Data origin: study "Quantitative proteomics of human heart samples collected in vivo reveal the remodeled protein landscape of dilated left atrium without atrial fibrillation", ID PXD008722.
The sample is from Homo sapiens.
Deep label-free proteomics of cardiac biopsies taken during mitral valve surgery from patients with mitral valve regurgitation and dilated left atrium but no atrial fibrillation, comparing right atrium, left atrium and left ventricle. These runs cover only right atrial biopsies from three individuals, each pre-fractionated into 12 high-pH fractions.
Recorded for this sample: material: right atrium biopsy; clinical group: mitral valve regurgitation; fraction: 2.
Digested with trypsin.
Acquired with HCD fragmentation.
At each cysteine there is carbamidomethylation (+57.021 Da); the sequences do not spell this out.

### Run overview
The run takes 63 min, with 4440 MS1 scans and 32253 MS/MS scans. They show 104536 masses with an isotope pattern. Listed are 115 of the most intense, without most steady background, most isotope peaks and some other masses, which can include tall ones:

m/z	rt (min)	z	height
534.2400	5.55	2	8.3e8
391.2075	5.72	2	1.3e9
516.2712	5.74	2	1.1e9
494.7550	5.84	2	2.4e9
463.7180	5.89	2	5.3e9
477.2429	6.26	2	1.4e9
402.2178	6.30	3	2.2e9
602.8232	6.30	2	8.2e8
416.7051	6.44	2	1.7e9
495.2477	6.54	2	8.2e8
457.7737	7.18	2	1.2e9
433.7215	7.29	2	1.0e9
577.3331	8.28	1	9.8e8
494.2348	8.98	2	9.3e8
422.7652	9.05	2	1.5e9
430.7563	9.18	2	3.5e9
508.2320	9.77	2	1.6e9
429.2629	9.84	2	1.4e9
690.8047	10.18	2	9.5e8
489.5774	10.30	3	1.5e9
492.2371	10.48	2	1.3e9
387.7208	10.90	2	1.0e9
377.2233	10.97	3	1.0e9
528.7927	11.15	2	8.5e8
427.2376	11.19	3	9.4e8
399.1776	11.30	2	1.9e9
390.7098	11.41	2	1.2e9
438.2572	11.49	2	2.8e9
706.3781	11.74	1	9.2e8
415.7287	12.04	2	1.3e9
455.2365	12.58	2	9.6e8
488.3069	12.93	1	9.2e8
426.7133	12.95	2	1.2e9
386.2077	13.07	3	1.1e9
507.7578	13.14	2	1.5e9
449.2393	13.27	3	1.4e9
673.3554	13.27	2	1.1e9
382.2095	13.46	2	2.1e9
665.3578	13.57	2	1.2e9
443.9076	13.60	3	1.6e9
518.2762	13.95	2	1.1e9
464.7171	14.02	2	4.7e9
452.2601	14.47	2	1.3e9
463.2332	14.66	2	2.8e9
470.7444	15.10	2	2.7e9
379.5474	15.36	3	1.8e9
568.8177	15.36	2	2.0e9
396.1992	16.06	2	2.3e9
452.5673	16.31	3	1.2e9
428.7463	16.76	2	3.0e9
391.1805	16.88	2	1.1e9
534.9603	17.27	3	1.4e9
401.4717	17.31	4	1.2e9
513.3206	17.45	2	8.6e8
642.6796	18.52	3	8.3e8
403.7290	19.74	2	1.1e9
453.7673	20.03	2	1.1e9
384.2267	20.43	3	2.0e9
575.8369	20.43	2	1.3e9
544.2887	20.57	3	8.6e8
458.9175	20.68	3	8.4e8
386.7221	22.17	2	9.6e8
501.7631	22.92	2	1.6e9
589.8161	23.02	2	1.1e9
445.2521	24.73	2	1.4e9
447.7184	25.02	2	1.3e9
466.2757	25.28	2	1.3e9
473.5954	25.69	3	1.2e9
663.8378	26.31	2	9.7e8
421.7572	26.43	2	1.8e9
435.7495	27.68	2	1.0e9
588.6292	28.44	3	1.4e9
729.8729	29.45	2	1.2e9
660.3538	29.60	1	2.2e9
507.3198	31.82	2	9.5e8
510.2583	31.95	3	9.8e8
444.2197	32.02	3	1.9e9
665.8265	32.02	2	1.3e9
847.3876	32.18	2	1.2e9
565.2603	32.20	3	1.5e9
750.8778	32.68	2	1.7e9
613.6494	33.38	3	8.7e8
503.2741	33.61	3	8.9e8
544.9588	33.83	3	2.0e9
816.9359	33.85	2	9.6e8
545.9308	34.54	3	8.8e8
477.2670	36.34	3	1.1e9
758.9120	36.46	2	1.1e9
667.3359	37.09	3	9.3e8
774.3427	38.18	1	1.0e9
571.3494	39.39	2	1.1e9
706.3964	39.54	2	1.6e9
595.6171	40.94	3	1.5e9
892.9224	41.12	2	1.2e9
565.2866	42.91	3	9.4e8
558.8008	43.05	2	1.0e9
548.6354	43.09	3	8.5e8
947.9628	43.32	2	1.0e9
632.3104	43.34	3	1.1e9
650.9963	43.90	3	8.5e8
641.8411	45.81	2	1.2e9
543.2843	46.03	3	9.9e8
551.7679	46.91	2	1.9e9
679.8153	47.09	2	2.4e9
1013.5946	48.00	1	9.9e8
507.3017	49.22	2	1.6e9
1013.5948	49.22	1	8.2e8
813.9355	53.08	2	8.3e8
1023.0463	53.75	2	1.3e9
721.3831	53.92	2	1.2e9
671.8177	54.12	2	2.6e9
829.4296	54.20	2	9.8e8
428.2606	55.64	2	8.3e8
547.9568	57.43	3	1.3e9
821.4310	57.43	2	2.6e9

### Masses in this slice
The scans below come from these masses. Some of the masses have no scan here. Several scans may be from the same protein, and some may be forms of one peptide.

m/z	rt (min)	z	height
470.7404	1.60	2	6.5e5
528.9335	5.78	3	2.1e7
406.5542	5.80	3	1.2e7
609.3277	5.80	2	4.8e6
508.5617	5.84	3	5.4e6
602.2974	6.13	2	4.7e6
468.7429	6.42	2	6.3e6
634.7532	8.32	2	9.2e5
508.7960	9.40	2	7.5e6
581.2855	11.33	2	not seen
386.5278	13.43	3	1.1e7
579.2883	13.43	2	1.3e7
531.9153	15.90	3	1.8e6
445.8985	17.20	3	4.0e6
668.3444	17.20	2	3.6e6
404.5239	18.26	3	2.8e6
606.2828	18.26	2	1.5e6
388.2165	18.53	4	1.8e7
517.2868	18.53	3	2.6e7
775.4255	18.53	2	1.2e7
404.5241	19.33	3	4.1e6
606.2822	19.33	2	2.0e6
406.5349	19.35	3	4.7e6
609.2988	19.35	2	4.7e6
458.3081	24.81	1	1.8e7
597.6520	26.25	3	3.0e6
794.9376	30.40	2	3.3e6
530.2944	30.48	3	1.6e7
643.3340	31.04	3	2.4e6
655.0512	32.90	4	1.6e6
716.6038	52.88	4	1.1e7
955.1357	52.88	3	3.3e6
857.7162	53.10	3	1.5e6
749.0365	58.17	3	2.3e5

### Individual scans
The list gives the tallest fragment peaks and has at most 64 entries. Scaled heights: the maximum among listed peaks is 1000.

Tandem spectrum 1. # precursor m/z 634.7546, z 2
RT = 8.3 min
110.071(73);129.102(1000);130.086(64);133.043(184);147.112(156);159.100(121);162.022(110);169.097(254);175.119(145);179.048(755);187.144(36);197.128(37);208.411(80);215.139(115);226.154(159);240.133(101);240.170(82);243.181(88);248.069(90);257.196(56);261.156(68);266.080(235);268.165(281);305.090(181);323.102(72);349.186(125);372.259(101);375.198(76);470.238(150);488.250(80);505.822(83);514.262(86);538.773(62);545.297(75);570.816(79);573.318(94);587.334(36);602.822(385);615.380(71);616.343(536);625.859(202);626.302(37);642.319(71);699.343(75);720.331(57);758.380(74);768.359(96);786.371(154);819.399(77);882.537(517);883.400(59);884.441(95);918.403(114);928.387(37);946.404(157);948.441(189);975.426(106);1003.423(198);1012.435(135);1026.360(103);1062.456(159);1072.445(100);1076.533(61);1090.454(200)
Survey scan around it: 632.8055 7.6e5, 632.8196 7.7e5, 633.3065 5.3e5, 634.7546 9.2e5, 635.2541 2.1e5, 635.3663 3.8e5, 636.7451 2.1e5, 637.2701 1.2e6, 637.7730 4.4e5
Putative peptide: EIRDQGSCGSC, probability 99%
Peak annotations:
m/z 133.043: Imm-C(cam)
m/z 179.048: y1
m/z 215.139: a2
m/z 248.069: y2-H2O
m/z 266.080: y2
m/z 305.090: y3-H2O
m/z 323.102: y3
m/z 514.262: b4
m/z 642.319: b5
m/z 699.343: b6
m/z 758.380: a7
m/z 768.359: b7-H2O
m/z 786.371: b7
m/z 918.403: a8
m/z 928.387: b8-H2O
m/z 946.404: b8
m/z 975.426: a9
m/z 1003.423: b9
m/z 1062.456: a10
m/z 1072.445: b10-H2O
m/z 1090.454: b10

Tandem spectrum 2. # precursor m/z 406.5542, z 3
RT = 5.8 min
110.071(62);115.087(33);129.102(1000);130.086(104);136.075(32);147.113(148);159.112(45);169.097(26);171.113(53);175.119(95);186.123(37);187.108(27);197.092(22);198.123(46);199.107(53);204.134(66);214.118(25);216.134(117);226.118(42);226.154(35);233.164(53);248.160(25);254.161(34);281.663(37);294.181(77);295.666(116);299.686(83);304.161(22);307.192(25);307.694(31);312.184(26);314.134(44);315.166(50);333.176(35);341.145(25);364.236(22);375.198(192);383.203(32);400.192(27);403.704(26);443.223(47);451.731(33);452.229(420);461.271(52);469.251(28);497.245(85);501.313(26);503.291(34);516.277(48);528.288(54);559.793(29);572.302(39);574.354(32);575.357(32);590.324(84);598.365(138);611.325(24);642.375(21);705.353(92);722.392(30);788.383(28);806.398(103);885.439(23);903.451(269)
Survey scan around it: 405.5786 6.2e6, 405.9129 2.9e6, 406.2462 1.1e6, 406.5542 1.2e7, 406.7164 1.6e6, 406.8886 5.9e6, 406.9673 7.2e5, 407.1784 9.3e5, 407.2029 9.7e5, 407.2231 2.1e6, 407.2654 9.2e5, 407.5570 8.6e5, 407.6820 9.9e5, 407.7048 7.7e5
Putative peptide: VSKPTDSKAER, probability 99%
Peak annotations:
m/z 159.112: a2
m/z 169.097: b2-H2O
m/z 175.119: y1
m/z 187.108: b2
m/z 295.666: y5++
m/z 304.161: y2
m/z 314.134: internal-PTD
m/z 375.198: y3
m/z 403.704: y7++
m/z 443.223: y8-H2O++
m/z 452.229: y8++
m/z 503.291: y4
m/z 516.277: y9++
m/z 559.793: y10++
m/z 590.324: y5
m/z 705.353: y6
m/z 788.383: y7-H2O
m/z 806.398: y7
m/z 885.439: y8-H2O
m/z 903.451: y8

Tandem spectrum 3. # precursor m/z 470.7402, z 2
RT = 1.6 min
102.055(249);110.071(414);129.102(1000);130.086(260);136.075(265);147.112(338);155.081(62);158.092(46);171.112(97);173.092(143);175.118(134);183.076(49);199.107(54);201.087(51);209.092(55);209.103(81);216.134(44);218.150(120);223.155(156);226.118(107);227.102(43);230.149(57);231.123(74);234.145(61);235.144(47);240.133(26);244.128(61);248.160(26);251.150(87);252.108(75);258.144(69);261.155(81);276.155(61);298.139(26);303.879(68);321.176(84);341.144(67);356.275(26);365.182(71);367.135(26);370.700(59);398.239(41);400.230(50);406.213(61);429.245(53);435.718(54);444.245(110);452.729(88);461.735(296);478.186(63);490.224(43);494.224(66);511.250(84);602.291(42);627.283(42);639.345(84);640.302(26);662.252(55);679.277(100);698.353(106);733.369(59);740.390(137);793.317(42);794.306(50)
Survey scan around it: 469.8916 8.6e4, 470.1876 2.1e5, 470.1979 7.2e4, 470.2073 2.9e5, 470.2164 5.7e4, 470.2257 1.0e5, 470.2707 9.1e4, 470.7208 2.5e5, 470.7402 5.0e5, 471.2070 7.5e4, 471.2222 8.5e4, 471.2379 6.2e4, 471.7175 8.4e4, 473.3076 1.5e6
Putative peptide: EATKW(+3.99)SSK, probability 90%
Peak annotations:
m/z 102.055: a1
m/z 129.102: y1-H2O
m/z 130.086: y1-NH3
m/z 147.112: y1
m/z 173.092: a2
m/z 183.076: b2-H2O
m/z 201.087: b2
m/z 216.134: y2-H2O
m/z 234.145: y2
m/z 321.176: y3
m/z 370.700: y6++
m/z 461.735: prec-H2O++
m/z 494.224: y4-NH3
m/z 511.250: y4
m/z 602.291: b5-H2O
m/z 639.345: y5
m/z 740.390: y6

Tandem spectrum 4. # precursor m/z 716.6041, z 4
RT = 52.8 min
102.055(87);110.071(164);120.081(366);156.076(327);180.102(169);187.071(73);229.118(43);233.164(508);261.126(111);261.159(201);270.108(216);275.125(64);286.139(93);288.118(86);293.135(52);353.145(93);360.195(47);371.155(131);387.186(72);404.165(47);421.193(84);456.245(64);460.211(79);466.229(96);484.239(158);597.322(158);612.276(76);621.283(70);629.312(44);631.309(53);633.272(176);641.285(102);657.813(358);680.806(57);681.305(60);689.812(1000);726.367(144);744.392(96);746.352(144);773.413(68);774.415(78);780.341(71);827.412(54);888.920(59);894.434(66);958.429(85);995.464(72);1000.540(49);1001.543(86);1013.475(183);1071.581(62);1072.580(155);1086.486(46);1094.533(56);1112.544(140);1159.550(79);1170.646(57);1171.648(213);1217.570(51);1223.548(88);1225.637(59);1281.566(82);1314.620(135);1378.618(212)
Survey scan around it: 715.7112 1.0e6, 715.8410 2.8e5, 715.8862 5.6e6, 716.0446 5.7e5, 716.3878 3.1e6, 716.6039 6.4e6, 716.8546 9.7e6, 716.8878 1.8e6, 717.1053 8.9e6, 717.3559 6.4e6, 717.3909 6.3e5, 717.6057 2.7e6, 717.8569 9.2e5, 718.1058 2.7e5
Putative peptide: IFPGDTILETGEVIPPM(+15.99)KEFPDQHH, probability 99%
Peak annotations:
m/z 102.055: Imm-E
m/z 110.071: Imm-H
m/z 120.081: Imm-F
m/z 156.076: y1
m/z 187.071: internal-GE
m/z 229.118: internal-EV
m/z 233.164: a2
m/z 261.159: b2
m/z 270.108: internal-PGD
m/z 275.125: y2-H2O
m/z 286.139: internal-GEV
m/z 288.118: internal-ETG
m/z 293.135: y2
m/z 371.155: internal-PGDT
m/z 387.186: internal-GDTI
m/z 404.165: y3-NH3
m/z 421.193: y3
m/z 460.211: y11+++
m/z 484.239: internal-PGDTI
m/z 597.322: internal-PGDTIL
m/z 631.309: b6
m/z 633.272: y5
m/z 641.285: y10++
m/z 657.813: y11-CH4SO++
m/z 680.806: y11-H2O++
m/z 681.305: y11-NH3++
m/z 689.812: y11++
m/z 744.392: b7
m/z 746.352: y12++
m/z 780.341: y6
m/z 888.920: y15++
m/z 1217.570: y10-CH4SO
m/z 1281.566: y10
m/z 1314.620: y11-CH4SO
m/z 1378.618: y11

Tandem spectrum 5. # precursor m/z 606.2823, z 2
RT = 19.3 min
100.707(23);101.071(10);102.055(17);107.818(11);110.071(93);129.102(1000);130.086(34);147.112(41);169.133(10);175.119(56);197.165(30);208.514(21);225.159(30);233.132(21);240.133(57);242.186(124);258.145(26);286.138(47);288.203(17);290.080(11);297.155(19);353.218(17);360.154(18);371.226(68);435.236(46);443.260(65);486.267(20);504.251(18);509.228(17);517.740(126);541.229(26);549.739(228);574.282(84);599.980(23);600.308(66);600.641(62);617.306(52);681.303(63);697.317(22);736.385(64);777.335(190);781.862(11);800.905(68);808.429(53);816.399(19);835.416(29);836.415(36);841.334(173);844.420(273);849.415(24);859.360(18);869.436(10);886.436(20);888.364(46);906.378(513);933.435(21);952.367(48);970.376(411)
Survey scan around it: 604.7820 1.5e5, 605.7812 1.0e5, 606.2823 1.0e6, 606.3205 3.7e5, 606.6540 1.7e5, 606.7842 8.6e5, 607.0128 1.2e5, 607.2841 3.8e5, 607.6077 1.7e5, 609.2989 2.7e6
Putative peptide: LKECMDM(+15.99)LR, probability 99%
Peak annotations:
m/z 102.055: Imm-E
m/z 175.119: y1
m/z 225.159: b2-NH3
m/z 242.186: b2
m/z 288.203: y2
m/z 353.218: b3-H2O
m/z 371.226: b3
m/z 435.236: y3
m/z 486.267: y4-CH4SO
m/z 517.740: y8-CH4SO++
m/z 541.229: y8-NH3++
m/z 549.739: y8++
m/z 574.282: prec-CH4SO++
m/z 617.306: y5-CH4SO
m/z 681.303: y5
m/z 777.335: y6-CH4SO
m/z 841.334: y6
m/z 906.378: y7-CH4SO
m/z 952.367: y7-H2O
m/z 970.376: y7

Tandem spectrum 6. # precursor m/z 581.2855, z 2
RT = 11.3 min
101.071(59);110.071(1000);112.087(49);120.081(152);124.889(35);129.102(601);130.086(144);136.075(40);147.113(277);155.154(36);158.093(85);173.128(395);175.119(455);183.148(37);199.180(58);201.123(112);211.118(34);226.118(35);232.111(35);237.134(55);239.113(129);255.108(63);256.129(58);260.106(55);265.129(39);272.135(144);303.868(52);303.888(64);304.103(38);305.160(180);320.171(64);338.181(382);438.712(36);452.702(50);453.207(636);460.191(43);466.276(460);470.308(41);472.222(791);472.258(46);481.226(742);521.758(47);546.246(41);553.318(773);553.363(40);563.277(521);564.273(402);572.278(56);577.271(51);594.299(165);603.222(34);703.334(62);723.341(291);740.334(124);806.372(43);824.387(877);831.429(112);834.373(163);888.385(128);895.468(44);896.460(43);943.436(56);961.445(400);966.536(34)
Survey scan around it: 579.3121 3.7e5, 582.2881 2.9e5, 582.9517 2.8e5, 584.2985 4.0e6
Putative peptide: TVHTEW(+3.99)TQR, probability 85% / other, probability 15%
Peak annotations:
m/z 101.071: Imm-Q
m/z 110.071: Imm-H
m/z 112.087: Imm-R-NH3
m/z 158.093: y1-NH3
m/z 173.128: a2
m/z 175.119: y1
m/z 201.123: b2
m/z 211.118: internal-HT-CO
m/z 237.134: internal-VH
m/z 239.113: internal-HT
m/z 320.171: b3-H2O
m/z 338.181: b3
m/z 472.222: y7-H2O++
m/z 481.226: y7++
m/z 521.758: y8-H2O++
m/z 572.278: prec-H2O++
m/z 577.271: y4-NH3
m/z 594.299: y4
m/z 723.341: y5
m/z 740.334: b6-H2O
m/z 806.372: y6-H2O
m/z 824.387: y6
m/z 943.436: y7-H2O
m/z 961.445: y7

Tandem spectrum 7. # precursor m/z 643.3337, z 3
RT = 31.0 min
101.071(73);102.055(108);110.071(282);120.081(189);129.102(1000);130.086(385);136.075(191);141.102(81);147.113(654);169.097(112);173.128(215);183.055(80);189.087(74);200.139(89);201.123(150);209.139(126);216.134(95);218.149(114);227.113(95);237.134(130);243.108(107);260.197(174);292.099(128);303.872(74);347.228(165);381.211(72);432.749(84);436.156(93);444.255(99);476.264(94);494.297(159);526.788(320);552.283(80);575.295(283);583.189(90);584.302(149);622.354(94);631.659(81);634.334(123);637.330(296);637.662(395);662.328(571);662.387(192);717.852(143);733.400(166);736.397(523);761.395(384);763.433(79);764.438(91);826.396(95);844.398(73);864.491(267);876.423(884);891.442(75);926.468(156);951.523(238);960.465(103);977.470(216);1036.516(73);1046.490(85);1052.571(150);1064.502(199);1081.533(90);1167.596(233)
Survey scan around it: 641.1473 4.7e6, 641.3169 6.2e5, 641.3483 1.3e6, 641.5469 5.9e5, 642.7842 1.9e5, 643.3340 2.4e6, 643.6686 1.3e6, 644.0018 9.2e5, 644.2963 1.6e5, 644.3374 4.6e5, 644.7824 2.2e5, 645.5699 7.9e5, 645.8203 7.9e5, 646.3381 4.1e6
Putative peptide: SRVTMSVDTSKNQFSLK, probability 99%
Peak annotations:
m/z 101.071: Imm-Q
m/z 120.081: Imm-F
m/z 129.102: y1-H2O
m/z 130.086: y1-NH3
m/z 147.113: y1
m/z 173.128: internal-VT-CO
m/z 189.087: internal-TS
m/z 201.123: internal-VT
m/z 216.134: internal-SK
m/z 227.113: b2-NH3
m/z 243.108: internal-NQ
m/z 260.197: y2
m/z 347.228: y3
m/z 432.749: y7++
m/z 444.255: b4
m/z 476.264: y8++
m/z 494.297: y4
m/z 526.788: y9++
m/z 575.295: b5
m/z 584.302: y10++
m/z 622.354: y5
m/z 634.334: a6
m/z 637.330: prec-H2O+++
m/z 637.662: prec-NH3+++
m/z 662.328: b6
m/z 717.852: b13++
m/z 733.400: a7
m/z 736.397: y6
m/z 761.395: b7
m/z 826.396: b15-NH3++
m/z 864.491: y7
m/z 876.423: b8
m/z 891.442: b16++
m/z 951.523: y8
m/z 977.470: b9
m/z 1046.490: b10-H2O
m/z 1052.571: y9
m/z 1064.502: b10
m/z 1167.596: y10

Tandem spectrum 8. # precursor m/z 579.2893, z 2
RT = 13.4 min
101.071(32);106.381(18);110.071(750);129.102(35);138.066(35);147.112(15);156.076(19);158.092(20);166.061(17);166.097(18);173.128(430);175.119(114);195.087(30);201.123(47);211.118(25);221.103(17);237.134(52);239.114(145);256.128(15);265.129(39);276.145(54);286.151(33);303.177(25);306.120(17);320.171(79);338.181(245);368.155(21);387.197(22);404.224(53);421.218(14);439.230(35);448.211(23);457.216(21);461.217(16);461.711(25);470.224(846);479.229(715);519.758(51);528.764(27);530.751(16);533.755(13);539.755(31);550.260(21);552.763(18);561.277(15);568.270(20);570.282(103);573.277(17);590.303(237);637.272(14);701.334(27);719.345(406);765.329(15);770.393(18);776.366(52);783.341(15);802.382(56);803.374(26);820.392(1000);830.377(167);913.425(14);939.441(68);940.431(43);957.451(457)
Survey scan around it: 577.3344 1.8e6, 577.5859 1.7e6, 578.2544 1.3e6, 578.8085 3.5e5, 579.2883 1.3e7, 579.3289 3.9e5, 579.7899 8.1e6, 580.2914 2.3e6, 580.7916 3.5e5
Against scan 6, the neutral mass is about 3.99 Da lighter. The peaks in common include scan 6's b2, b3 and y1. Moved by the same mass, divided by the ion's charge: scan 6's y4 to 590.303, y5 to 719.345, y6 to 820.392, y7 to 957.451, y7++ to 479.229.
Putative peptide: TVHTEWTQR, probability 99%
Peak annotations:
m/z 101.071: Imm-Q
m/z 110.071: Imm-H
m/z 158.092: y1-NH3
m/z 173.128: a2
m/z 175.119: y1
m/z 201.123: b2
m/z 211.118: internal-HT-CO
m/z 221.103: internal-HT-H2O
m/z 237.134: internal-VH
m/z 239.114: internal-HT
m/z 286.151: y2-NH3
m/z 303.177: y2
m/z 320.171: b3-H2O
m/z 338.181: b3
m/z 368.155: internal-HTE
m/z 387.197: y3-NH3
m/z 404.224: y3
m/z 421.218: b4-H2O
m/z 439.230: b4
m/z 470.224: y7-H2O++
m/z 479.229: y7++
m/z 519.758: y8-H2O++
m/z 528.764: y8++
m/z 550.260: b5-H2O
m/z 568.270: b5
m/z 570.282: prec-H2O++
m/z 573.277: y4-NH3
m/z 590.303: y4
m/z 701.334: y5-H2O
m/z 719.345: y5
m/z 802.382: y6-H2O
m/z 820.392: y6
m/z 939.441: y7-H2O
m/z 940.431: y7-NH3
m/z 957.451: y7

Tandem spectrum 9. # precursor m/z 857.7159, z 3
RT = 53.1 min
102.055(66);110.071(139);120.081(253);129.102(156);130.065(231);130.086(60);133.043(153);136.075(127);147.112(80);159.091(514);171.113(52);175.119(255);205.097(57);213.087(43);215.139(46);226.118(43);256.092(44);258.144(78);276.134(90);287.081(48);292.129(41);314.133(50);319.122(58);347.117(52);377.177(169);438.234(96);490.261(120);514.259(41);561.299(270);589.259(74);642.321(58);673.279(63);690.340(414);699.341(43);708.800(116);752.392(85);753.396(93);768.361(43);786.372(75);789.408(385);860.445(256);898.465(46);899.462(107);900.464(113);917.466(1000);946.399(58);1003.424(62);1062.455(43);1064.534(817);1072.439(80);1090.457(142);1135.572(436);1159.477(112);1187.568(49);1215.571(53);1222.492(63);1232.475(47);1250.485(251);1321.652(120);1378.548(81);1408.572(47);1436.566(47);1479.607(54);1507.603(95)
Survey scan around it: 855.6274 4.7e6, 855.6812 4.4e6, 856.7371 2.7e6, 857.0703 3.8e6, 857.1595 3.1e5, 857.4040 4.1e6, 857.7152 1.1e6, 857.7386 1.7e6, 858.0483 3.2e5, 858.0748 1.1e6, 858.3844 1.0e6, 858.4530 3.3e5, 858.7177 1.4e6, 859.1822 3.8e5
Relative to scan 1, the neutral mass is about 1302.63 Da heavier. Recurring here: scan 1's b4, b5, b6, b7, b8, b9 and b10.
Putative peptide: EIRDQGSCGSCWAFGAVEAISDR, probability 99%
Peak annotations:
m/z 102.055: a1
m/z 120.081: Imm-F
m/z 133.043: Imm-C(cam)
m/z 159.091: Imm-W
m/z 171.113: internal-AV
m/z 175.119: y1
m/z 205.097: internal-FG
m/z 215.139: a2
m/z 276.134: internal-AFG
m/z 319.122: internal-CW-CO
m/z 347.117: internal-CW
m/z 377.177: y3
m/z 490.261: y4
m/z 514.259: b4
m/z 561.299: y5
m/z 642.321: b5
m/z 690.340: y6
m/z 699.341: b6
m/z 768.361: b7-H2O
m/z 786.372: b7
m/z 789.408: y7
m/z 860.445: y8
m/z 899.462: y9-H2O
m/z 900.464: y9-H2O isotope
m/z 917.466: y9
m/z 946.399: b8
m/z 1003.424: b9
m/z 1062.455: a10
m/z 1064.534: y10
m/z 1072.439: b10-H2O
m/z 1090.457: b10
m/z 1135.572: y11
m/z 1222.492: a11
m/z 1232.475: b11-H2O
m/z 1250.485: b11
m/z 1321.652: y12
m/z 1408.572: a12
m/z 1436.566: b12
m/z 1479.607: a13
m/z 1507.603: b13

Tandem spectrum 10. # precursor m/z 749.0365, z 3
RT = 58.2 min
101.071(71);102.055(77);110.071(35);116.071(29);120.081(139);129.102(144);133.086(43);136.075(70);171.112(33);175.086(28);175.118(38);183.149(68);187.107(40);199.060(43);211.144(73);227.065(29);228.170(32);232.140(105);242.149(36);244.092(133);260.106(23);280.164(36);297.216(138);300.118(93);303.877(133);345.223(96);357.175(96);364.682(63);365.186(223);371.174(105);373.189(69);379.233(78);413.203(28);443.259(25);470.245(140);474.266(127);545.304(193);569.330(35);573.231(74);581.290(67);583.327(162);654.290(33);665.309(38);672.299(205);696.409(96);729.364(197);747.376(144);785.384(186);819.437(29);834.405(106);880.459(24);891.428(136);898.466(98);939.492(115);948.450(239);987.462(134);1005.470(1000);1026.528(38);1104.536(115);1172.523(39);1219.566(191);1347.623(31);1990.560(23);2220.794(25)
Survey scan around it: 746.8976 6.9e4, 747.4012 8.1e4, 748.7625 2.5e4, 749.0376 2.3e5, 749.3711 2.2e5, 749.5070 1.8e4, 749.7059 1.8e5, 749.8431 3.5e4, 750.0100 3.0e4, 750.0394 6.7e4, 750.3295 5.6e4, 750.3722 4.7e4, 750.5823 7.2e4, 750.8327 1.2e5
Putative peptide: SDPLCVLLQDVGGGSW(+15.99)AELGR, probability 90%
Peak annotations:
m/z 101.071: Imm-Q
m/z 102.055: Imm-E
m/z 171.112: internal-LG
m/z 175.118: y1
m/z 183.149: internal-PL-CO
m/z 211.144: internal-PL
m/z 232.140: y2
m/z 242.149: internal-LQ
m/z 244.092: internal-QD
m/z 260.106: internal-CV
m/z 300.118: b3
m/z 345.223: y3
m/z 357.175: internal-LQD
m/z 365.186: y6-H2O++
m/z 371.174: internal-PLC
m/z 373.189: internal-LCV
m/z 413.203: b4
m/z 470.245: internal-PLCV
m/z 474.266: y4
m/z 545.304: y5
m/z 573.231: b5
m/z 583.327: internal-PLCVL
m/z 654.290: b6-H2O
m/z 665.309: y13-H2O++
m/z 672.299: b6
m/z 696.409: internal-PLCVLL
m/z 729.364: y6-H2O
m/z 747.376: y6
m/z 785.384: b7
m/z 834.405: y7
m/z 880.459: b8-H2O
m/z 891.428: y8
m/z 898.466: b8
m/z 948.450: y9
m/z 987.462: y10-H2O
m/z 1005.470: y10
m/z 1026.528: b9
m/z 1104.536: y11
m/z 1219.566: y12
m/z 1347.623: y13

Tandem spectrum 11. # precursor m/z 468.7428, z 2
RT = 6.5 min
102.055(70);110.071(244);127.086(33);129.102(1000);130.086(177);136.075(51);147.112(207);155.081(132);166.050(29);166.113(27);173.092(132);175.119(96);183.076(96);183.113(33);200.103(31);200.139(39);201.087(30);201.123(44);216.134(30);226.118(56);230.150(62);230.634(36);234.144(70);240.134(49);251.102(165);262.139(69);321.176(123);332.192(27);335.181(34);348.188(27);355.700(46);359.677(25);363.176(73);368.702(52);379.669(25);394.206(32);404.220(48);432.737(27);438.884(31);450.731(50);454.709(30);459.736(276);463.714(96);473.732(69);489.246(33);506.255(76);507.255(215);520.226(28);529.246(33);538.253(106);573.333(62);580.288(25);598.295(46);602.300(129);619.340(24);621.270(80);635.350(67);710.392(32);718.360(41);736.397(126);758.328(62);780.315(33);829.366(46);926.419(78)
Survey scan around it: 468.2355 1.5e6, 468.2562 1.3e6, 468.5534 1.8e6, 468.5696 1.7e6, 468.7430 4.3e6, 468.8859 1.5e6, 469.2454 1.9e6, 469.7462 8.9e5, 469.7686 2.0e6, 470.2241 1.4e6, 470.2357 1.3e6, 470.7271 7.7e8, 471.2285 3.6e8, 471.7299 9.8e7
Relative to scan 3, this peptide measures about 3.99 Da lighter. Recurring here: that scan's b2, y1, y2 and y3. Moved by the same mass, divided by the ion's charge: that scan's y4 to 507.255, y5 to 635.350, y6 to 736.397, y6++ to 368.702.
Putative peptide: EATKWSSK, probability 99%
Peak annotations:
m/z 102.055: a1
m/z 129.102: y1-H2O
m/z 130.086: y1-NH3
m/z 147.112: y1
m/z 173.092: a2
m/z 183.076: b2-H2O
m/z 201.087: b2
m/z 216.134: y2-H2O
m/z 234.144: y2
m/z 321.176: y3
m/z 368.702: y6++
m/z 404.220: y7++
m/z 459.736: prec-H2O++
m/z 489.246: y4-H2O
m/z 507.255: y4
m/z 598.295: b5-H2O
m/z 635.350: y5
m/z 736.397: y6

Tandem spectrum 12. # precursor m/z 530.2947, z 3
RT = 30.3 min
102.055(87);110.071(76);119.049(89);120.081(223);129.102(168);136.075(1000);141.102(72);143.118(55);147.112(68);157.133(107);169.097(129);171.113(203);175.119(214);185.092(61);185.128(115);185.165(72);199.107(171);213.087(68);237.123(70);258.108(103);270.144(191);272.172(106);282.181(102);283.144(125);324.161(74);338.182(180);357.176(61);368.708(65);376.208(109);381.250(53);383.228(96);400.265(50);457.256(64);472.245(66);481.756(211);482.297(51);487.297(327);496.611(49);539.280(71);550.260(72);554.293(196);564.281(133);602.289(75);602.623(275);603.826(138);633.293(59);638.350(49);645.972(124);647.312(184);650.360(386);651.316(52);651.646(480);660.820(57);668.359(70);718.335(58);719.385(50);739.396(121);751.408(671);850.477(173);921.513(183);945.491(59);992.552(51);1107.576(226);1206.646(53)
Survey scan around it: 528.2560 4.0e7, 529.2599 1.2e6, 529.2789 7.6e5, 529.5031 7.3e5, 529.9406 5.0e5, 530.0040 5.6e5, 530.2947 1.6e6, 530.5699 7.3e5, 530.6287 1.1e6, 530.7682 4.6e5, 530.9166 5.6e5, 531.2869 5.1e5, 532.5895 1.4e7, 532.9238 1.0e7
Putative peptide: TPALVN(+0.98)AAVTYSKPR, probability 99%
Peak annotations:
m/z 136.075: Imm-Y
m/z 141.102: internal-PA-CO
m/z 157.133: internal-AL-CO
m/z 169.097: internal-PA
m/z 171.113: a2
m/z 175.119: y1
m/z 185.128: internal-AL
m/z 199.107: b2
m/z 258.108: internal-N(+0.98)AA
m/z 270.144: b3
m/z 272.172: y2
m/z 282.181: internal-PAL
m/z 357.176: internal-VN(+0.98)AA
m/z 376.208: y6++
m/z 381.250: internal-PALV
m/z 383.228: b4
m/z 400.265: y3
m/z 482.297: b5
m/z 487.297: y4
m/z 496.611: y14+++
m/z 554.293: y10++
m/z 603.826: y11++
m/z 650.360: y5
m/z 668.359: b7
m/z 739.396: b8
m/z 751.408: y6
m/z 850.477: y7
m/z 921.513: y8
m/z 992.552: y9
m/z 1107.576: y10
m/z 1206.646: y11

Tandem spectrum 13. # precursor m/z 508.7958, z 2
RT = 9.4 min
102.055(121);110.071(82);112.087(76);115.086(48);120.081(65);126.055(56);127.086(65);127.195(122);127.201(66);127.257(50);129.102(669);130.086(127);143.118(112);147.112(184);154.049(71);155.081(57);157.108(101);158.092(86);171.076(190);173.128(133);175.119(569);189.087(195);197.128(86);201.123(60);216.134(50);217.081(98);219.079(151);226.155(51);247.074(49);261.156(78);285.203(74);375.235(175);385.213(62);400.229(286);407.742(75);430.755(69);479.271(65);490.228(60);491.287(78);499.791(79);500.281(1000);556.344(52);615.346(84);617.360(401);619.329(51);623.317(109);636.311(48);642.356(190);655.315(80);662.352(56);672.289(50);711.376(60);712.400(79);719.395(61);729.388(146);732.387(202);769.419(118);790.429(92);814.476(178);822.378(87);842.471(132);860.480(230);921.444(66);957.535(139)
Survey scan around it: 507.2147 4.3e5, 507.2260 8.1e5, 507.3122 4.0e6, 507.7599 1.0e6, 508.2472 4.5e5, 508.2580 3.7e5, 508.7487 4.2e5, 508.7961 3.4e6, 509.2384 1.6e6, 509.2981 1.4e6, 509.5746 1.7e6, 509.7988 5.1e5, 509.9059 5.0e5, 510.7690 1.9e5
Putative peptide: RKDIESIR, probability 99%
Peak annotations:
m/z 102.055: Imm-E
m/z 112.087: Imm-R-NH3
m/z 157.108: y1-H2O
m/z 158.092: y1-NH3
m/z 173.128: internal-SI-CO
m/z 175.119: y1
m/z 189.087: internal-ES-CO
m/z 201.123: internal-SI
m/z 217.081: internal-ES
m/z 285.203: b2
m/z 375.235: y3
m/z 400.229: b3
m/z 499.791: prec-H2O++
m/z 500.281: prec-NH3++
m/z 617.360: y5
m/z 642.356: b5
m/z 711.376: b6-H2O
m/z 729.388: b6
m/z 732.387: y6
m/z 814.476: a7
m/z 842.471: b7
m/z 860.480: y7

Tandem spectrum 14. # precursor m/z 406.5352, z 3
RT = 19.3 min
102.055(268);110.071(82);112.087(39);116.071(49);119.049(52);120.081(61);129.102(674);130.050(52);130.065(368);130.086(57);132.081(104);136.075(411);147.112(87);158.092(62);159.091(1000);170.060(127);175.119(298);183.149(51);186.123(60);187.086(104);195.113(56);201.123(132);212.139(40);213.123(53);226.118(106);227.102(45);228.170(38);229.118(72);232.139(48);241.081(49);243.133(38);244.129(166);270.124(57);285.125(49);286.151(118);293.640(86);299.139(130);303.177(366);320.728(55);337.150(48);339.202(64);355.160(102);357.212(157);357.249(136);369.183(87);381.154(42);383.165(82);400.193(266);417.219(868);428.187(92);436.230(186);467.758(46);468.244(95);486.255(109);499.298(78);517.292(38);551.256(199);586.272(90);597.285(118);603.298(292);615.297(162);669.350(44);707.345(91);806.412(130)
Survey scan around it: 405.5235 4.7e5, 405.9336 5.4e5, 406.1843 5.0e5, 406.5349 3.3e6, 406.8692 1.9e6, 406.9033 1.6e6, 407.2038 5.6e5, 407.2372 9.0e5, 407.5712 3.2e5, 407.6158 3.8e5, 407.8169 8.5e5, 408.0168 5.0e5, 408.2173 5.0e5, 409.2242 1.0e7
Putative peptide: KDLEEWNQR, probability 99%
Peak annotations:
m/z 102.055: Imm-E
m/z 112.087: Imm-R-NH3
m/z 158.092: y1-NH3
m/z 159.091: Imm-W
m/z 175.119: y1
m/z 201.123: internal-DL-CO
m/z 226.118: b2-H2O
m/z 227.102: b2-NH3
m/z 229.118: internal-DL
m/z 243.133: internal-LE
m/z 244.129: b2
m/z 286.151: y2-NH3
m/z 293.640: y4-NH3++
m/z 303.177: y2
m/z 339.202: b3-H2O
m/z 357.212: b3
m/z 400.193: y3-NH3
m/z 417.219: y3
m/z 468.244: b4-H2O
m/z 486.255: b4
m/z 586.272: y4-NH3
m/z 597.285: b5-H2O
m/z 603.298: y4
m/z 615.297: b5

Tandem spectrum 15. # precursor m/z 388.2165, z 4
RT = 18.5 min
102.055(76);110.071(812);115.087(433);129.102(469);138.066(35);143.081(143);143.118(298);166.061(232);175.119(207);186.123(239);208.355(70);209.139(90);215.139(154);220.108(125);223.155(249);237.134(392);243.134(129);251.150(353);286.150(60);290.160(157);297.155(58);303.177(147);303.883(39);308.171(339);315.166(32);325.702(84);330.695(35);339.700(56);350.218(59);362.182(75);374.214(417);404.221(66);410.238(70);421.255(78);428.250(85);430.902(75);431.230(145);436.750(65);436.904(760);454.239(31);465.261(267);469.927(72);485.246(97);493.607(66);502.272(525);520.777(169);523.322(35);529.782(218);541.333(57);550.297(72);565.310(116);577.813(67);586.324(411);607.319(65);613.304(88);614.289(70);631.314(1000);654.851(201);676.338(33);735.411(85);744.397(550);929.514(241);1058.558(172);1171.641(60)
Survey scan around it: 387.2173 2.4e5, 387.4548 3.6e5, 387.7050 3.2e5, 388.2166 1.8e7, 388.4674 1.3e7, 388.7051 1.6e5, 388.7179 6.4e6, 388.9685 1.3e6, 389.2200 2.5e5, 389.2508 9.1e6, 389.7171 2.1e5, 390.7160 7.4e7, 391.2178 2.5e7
Putative peptide: AAVHLEGKIEQAQR, probability 99%
Peak annotations:
m/z 102.055: Imm-E
m/z 110.071: Imm-H
m/z 115.087: a2
m/z 143.081: b2
m/z 175.119: y1
m/z 186.123: internal-GK
m/z 209.139: internal-VH-CO
m/z 215.139: internal-LE-CO
m/z 223.155: internal-HL-CO
m/z 237.134: internal-VH
m/z 243.134: internal-LE
m/z 251.150: internal-HL
m/z 286.150: y2-NH3
m/z 297.155: internal-EGK-H2O
m/z 303.177: y2
m/z 308.171: internal-AVH
m/z 315.166: internal-EGK
m/z 350.218: internal-VHL
m/z 374.214: y3
m/z 421.255: internal-AVHL
m/z 428.250: internal-LEGK
m/z 436.750: y7++
m/z 436.904: y11+++
m/z 465.261: y8++
m/z 469.927: y12+++
m/z 485.246: y4-NH3
m/z 493.607: y13+++
m/z 502.272: y4
m/z 520.777: y9-H2O++
m/z 529.782: y9++
m/z 577.813: y10-NH3++
m/z 586.324: y10++
m/z 613.304: y5-H2O
m/z 614.289: y5-NH3
m/z 631.314: y5
m/z 654.851: y11++
m/z 744.397: y6
m/z 929.514: y8
m/z 1058.558: y9
m/z 1171.641: y10

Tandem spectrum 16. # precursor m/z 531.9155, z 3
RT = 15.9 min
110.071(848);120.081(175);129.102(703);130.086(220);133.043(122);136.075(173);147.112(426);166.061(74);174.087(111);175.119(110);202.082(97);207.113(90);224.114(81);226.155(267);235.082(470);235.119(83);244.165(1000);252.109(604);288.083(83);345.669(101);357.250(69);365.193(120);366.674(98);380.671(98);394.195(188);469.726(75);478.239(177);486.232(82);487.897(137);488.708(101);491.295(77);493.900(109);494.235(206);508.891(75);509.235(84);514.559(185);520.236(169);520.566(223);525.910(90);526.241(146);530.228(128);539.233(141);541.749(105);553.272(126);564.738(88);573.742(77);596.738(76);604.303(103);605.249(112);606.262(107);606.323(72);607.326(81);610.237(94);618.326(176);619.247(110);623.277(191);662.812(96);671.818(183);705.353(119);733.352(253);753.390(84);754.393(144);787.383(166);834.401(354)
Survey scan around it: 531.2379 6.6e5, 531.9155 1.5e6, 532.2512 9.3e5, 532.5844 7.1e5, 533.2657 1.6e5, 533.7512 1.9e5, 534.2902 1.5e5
Putative peptide: NHLEEHTDTCLPK, probability 99%
Peak annotations:
m/z 110.071: Imm-H
m/z 129.102: y1-H2O
m/z 130.086: y1-NH3
m/z 133.043: Imm-C(cam)
m/z 147.112: y1
m/z 224.114: a2
m/z 226.155: y2-H2O
m/z 235.082: b2-NH3
m/z 244.165: y2
m/z 252.109: b2
m/z 357.250: y3
m/z 365.193: b3
m/z 380.671: b6++
m/z 486.232: y8++
m/z 488.708: b8++
m/z 493.900: y12+++
m/z 494.235: b4
m/z 509.235: internal-HLEE
m/z 525.910: prec-H2O+++
m/z 526.241: prec-NH3+++
m/z 530.228: b9-H2O++
m/z 539.233: b9++
m/z 541.749: y9-H2O++
m/z 610.237: b10-H2O++
m/z 618.326: y5
m/z 619.247: b10++
m/z 623.277: b5
m/z 662.812: y11-H2O++
m/z 671.818: y11++
m/z 733.352: y6
m/z 834.401: y7

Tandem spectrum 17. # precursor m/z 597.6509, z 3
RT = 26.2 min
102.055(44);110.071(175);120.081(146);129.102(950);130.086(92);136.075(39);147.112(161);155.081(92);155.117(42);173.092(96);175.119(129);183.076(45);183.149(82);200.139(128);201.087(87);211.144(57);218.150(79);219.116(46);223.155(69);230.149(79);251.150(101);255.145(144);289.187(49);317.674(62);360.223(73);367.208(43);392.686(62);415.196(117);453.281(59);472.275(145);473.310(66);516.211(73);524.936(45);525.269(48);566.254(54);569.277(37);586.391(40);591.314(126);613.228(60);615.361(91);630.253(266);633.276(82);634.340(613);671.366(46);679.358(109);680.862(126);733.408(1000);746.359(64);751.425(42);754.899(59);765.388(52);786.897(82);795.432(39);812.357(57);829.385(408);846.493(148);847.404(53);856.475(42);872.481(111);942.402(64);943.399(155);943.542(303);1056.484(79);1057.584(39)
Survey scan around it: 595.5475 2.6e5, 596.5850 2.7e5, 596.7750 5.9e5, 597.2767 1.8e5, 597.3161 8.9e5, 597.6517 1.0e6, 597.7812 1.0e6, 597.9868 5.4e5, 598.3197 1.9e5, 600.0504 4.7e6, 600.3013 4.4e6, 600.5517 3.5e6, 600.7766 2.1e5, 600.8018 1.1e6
Putative peptide: EATKWSSKGNDIIAAAK with an M+1 precursor, probability 99%
Peak annotations:
m/z 102.055: a1
m/z 129.102: y1-H2O
m/z 130.086: y1-NH3
m/z 147.112: y1
m/z 173.092: a2
m/z 183.076: b2-H2O
m/z 200.139: y2-H2O
m/z 201.087: b2
m/z 218.150: y2
m/z 289.187: y3
m/z 360.223: y4
m/z 473.310: y5
m/z 586.391: y6
m/z 591.314: prec-H2O+++
m/z 680.862: y13++
m/z 786.897: b15++
m/z 795.432: y15++
m/z 872.481: y9

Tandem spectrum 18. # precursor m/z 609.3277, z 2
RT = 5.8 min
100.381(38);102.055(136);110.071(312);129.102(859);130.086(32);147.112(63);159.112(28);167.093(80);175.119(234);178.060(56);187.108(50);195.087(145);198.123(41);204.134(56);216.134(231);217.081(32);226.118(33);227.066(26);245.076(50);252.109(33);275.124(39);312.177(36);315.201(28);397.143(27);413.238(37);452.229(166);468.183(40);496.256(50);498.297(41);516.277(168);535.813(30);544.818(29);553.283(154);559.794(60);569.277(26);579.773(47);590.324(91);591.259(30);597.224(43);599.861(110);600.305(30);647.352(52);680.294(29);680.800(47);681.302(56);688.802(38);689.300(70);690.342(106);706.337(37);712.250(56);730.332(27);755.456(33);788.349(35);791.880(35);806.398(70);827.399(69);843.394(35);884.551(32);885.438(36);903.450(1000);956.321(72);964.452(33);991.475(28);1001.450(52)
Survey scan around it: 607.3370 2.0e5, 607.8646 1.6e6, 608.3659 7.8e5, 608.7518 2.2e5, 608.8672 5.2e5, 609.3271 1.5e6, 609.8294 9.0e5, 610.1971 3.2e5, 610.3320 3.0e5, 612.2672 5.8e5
Same neutral mass as scan 2, at another charge and at about the same time. Shared peaks include scan 2's b2, y1, y5, y7, y8, y8++, y9++ and y10++.
Putative peptide: VSKPTDSKAER, probability 99%
Peak annotations:
m/z 102.055: Imm-E
m/z 159.112: a2
m/z 175.119: y1
m/z 187.108: b2
m/z 315.201: b3
m/z 452.229: y8++
m/z 516.277: y9++
m/z 559.794: y10++
m/z 590.324: y5
m/z 806.398: y7
m/z 885.438: y8-H2O
m/z 903.450: y8

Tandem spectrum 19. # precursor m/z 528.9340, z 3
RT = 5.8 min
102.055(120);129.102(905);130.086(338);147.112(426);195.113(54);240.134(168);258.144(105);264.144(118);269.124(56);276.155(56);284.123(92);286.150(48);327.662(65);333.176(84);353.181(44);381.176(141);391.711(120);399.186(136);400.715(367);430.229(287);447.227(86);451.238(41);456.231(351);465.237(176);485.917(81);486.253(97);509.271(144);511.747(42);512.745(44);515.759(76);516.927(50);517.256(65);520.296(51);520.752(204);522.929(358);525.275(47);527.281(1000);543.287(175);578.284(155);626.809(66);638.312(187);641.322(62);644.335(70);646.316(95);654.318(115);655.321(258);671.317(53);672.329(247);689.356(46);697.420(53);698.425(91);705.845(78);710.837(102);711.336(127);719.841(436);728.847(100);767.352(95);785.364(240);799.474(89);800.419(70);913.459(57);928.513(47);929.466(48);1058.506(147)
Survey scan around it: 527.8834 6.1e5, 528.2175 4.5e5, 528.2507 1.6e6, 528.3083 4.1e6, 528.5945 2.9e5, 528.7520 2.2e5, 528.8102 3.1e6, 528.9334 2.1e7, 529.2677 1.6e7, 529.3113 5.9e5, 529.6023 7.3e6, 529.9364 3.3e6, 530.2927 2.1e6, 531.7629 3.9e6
Putative peptide: SFQRHEKTHTGEK, probability 99%
Peak annotations:
m/z 102.055: Imm-E
m/z 129.102: y1-H2O
m/z 130.086: y1-NH3
m/z 147.112: y1
m/z 258.144: y2-H2O
m/z 276.155: y2
m/z 327.662: y6-H2O++
m/z 333.176: y3
m/z 391.711: y7-H2O++
m/z 400.715: y7++
m/z 456.231: y8-H2O++
m/z 465.237: y8++
m/z 522.929: prec-H2O+++
m/z 626.809: b10++
m/z 638.312: b5-H2O
m/z 646.316: b11-H2O++
m/z 654.318: y6-H2O
m/z 655.321: b11++
m/z 672.329: y6
m/z 710.837: b12-H2O++
m/z 711.336: b12-NH3++
m/z 719.841: b12++
m/z 767.352: b6-H2O
m/z 785.364: b6
m/z 800.419: y7
m/z 913.459: b7
m/z 929.466: y8

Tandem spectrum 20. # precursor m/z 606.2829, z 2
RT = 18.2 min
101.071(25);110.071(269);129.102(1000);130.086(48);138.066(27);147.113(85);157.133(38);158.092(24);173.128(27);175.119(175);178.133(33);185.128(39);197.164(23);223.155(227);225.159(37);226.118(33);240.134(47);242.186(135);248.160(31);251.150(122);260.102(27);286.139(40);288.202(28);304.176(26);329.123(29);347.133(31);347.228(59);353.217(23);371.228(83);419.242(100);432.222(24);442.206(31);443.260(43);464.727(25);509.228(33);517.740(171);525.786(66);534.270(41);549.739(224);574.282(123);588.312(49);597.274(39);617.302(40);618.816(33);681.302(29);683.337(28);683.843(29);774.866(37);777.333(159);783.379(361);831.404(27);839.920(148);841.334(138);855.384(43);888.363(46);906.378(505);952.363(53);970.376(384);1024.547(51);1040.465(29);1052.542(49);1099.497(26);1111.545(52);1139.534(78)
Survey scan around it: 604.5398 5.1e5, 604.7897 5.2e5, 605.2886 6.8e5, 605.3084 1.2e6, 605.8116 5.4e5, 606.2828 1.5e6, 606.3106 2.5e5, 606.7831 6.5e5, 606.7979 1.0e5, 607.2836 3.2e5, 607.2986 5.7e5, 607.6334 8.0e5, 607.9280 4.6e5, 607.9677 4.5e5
Same precursor as scan 5. A modification may sit on another residue here, which would move the fragments between the two sites. Recurring here: that scan's b2, b3, y1, y2, y5, y6, y7 and y8++.
Putative peptide: LKECM(+15.99)DMLR, probability 99%
Peak annotations:
m/z 158.092: y1-NH3
m/z 175.119: y1
m/z 225.159: b2-NH3
m/z 242.186: b2
m/z 288.202: y2
m/z 353.217: b3-H2O
m/z 371.228: b3
m/z 419.242: y3
m/z 517.740: y8-CH4SO++
m/z 534.270: y4
m/z 549.739: y8++
m/z 574.282: prec-CH4SO++
m/z 597.274: prec-H2O++
m/z 617.302: y5-CH4SO
m/z 681.302: y5
m/z 777.333: y6-CH4SO
m/z 841.334: y6
m/z 906.378: y7-CH4SO
m/z 952.363: y7-H2O
m/z 970.376: y7

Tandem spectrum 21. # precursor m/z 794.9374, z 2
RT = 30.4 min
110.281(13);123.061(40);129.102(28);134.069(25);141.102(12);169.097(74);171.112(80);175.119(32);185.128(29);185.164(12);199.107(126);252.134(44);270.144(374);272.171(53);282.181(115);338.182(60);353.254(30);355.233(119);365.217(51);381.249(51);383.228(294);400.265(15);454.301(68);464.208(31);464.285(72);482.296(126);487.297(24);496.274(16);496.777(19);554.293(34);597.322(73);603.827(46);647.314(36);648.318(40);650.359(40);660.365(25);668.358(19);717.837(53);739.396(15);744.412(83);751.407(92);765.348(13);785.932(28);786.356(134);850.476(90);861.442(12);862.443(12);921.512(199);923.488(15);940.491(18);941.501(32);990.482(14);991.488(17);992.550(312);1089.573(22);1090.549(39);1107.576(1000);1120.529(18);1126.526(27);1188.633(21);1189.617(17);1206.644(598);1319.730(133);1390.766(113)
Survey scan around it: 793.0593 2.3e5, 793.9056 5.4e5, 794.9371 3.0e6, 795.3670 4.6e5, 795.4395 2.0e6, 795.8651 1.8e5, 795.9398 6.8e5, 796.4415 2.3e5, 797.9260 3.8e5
Same neutral mass as scan 12, in a different charge state and at about the same time. Recurring here: that scan's y6, y7, y8, y9, y10, y10++, y11 and y11++.
Putative peptide: TPALVN(+0.98)AAVTYSKPR, probability 99%
Peak annotations:
m/z 141.102: internal-PA-CO
m/z 169.097: internal-PA
m/z 171.112: a2
m/z 175.119: y1
m/z 185.128: internal-AL
m/z 199.107: b2
m/z 252.134: b3-H2O
m/z 270.144: b3
m/z 272.171: y2
m/z 282.181: internal-PAL
m/z 355.233: a4
m/z 365.217: b4-H2O
m/z 381.249: internal-PALV
m/z 383.228: b4
m/z 400.265: y3
m/z 454.301: a5
m/z 464.285: b5-H2O
m/z 482.296: b5
m/z 487.297: y4
m/z 496.274: internal-PALVN(+0.98)
m/z 496.777: y9++
m/z 554.293: y10++
m/z 597.322: b6
m/z 603.827: y11++
m/z 650.359: y5
m/z 660.365: y12++
m/z 668.358: b7
m/z 739.396: b8
m/z 744.412: y14++
m/z 751.407: y6
m/z 785.932: prec-H2O++
m/z 850.476: y7
m/z 921.512: y8
m/z 992.550: y9
m/z 1089.573: y10-H2O
m/z 1090.549: y10-NH3
m/z 1107.576: y10
m/z 1188.633: y11-H2O
m/z 1189.617: b12
m/z 1206.644: y11
m/z 1319.730: y12
m/z 1390.766: y13

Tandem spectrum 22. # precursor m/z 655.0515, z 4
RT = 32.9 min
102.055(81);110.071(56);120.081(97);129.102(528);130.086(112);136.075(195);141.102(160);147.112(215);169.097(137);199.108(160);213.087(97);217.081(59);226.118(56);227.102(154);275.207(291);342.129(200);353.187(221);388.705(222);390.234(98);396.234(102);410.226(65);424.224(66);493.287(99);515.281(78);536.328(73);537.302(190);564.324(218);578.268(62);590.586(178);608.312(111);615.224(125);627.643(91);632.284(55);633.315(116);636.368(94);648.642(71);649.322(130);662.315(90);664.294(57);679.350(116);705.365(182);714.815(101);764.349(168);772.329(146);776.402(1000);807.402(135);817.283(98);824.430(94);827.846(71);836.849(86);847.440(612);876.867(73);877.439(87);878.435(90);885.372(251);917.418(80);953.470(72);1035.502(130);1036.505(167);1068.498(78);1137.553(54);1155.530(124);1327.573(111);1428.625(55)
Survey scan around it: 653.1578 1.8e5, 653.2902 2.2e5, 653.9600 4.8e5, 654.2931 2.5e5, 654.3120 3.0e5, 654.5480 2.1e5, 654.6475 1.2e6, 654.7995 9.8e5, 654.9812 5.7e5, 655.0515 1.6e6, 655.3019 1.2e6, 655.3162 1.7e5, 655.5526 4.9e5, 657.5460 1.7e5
Putative peptide: no reliable match

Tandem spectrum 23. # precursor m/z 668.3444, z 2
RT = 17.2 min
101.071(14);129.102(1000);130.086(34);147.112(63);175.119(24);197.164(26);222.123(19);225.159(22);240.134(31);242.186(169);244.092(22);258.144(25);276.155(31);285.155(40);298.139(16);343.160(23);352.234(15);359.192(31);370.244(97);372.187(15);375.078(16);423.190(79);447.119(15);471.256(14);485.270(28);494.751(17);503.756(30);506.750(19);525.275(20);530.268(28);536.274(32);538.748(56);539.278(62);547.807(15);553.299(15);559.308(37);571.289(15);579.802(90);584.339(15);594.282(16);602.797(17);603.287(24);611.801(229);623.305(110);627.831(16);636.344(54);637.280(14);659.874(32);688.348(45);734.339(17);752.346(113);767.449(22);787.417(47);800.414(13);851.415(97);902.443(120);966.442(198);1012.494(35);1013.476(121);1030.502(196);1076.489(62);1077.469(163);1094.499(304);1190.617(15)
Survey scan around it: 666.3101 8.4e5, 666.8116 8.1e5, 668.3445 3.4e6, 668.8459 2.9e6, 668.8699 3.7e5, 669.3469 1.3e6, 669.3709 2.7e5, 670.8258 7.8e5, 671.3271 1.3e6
Putative peptide: IKQDVESLM(+15.99)EK, probability 99%
Peak annotations:
m/z 101.071: Imm-Q
m/z 129.102: y1-H2O
m/z 130.086: y1-NH3
m/z 147.112: y1
m/z 225.159: b2-NH3
m/z 242.186: b2
m/z 244.092: internal-QD
m/z 258.144: y2-H2O
m/z 276.155: y2
m/z 343.160: internal-QDV
m/z 352.234: b3-H2O
m/z 359.192: y3-CH4SO
m/z 370.244: b3
m/z 372.187: internal-KQD
m/z 423.190: y3
m/z 471.256: internal-KQDV
m/z 485.270: b4
m/z 536.274: y4
m/z 538.748: y9-H2O++
m/z 559.308: y5-CH4SO
m/z 579.802: y10-CH4SO++
m/z 584.339: b5
m/z 602.797: y10-H2O++
m/z 603.287: y10-NH3++
m/z 611.801: y10++
m/z 623.305: y5
m/z 636.344: prec-CH4SO++
m/z 688.348: y6-CH4SO
m/z 734.339: y6-H2O
m/z 752.346: y6
m/z 787.417: y7-CH4SO
m/z 800.414: b7
m/z 851.415: y7
m/z 902.443: y8-CH4SO
m/z 966.442: y8
m/z 1030.502: y9-CH4SO
m/z 1076.489: y9-H2O
m/z 1077.469: y9-NH3
m/z 1094.499: y9

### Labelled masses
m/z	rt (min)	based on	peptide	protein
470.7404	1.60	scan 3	EATKW(+3.99)SSK	VCL
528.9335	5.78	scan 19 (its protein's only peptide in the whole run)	SFQRHEKTHTGEK	ZNF440 (rests on one peptide)
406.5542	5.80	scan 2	VSKPTDSKAER	DARS2
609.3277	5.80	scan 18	VSKPTDSKAER	DARS2
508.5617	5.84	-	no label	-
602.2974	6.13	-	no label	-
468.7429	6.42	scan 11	EATKWSSK	VCL
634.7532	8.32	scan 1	EIRDQGSCGSC	CTSB
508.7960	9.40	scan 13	RKDIESIR	DARS2
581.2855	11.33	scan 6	TVHTEW(+3.99)TQR	APEH
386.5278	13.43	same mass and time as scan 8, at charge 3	TVHTEWTQR	APEH
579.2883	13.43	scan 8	TVHTEWTQR	APEH
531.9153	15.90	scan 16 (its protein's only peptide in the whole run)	NHLEEHTDTCLPK	RFX5 (rests on one peptide)
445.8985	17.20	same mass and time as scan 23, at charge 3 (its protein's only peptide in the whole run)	IKQDVESLM(+15.99)EK	CCDC91 (rests on one peptide)
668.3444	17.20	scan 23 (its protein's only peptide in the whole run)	IKQDVESLM(+15.99)EK	CCDC91 (rests on one peptide)
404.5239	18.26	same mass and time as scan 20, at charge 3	LKECM(+15.99)DMLR	GLS
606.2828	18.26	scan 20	LKECM(+15.99)DMLR	GLS
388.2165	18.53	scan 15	AAVHLEGKIEQAQR	VCL
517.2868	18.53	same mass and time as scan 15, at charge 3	AAVHLEGKIEQAQR	VCL
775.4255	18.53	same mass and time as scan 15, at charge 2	AAVHLEGKIEQAQR	VCL
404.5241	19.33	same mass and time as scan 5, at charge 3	LKECMDM(+15.99)LR	GLS
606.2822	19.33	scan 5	LKECMDM(+15.99)LR	GLS
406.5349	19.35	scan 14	KDLEEWNQR	CLTB
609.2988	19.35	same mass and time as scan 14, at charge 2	KDLEEWNQR	CLTB
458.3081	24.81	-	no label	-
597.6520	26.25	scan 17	EATKWSSKGNDIIAAAK with an M+1 precursor	VCL
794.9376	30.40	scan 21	TPALVN(+0.98)AAVTYSKPR	ATP5MG
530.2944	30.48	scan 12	TPALVN(+0.98)AAVTYSKPR	ATP5MG
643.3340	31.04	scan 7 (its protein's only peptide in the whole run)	SRVTMSVDTSKNQFSLK	IGHV4-28 (rests on one peptide)
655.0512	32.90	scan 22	no label	-
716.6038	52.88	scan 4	IFPGDTILETGEVIPPM(+15.99)KEFPDQHH	NDUFB6
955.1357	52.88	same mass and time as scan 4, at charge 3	IFPGDTILETGEVIPPM(+15.99)KEFPDQHH	NDUFB6
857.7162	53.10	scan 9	EIRDQGSCGSCWAFGAVEAISDR	CTSB
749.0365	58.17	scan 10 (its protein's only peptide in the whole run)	SDPLCVLLQDVGGGSW(+15.99)AELGR	CPNE1 (rests on one peptide)

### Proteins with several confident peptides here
- Scans 1 and 9: 2 peptides of Cathepsin B (CTSB, P07858). These scans cover residues 98-120 of its 339 residues.
- Scans 2, 13 and 18: 2 peptides of Aspartate--tRNA ligase, mitochondrial (DARS2, Q6PI48). These scans cover residues 381-388 and 633-643 of its 645 residues.
- Scans 3, 11, 15 and 17: 3 peptides of Vinculin (VCL, P18206). These scans cover residues 489-502 and 976-992 of its 1134 residues.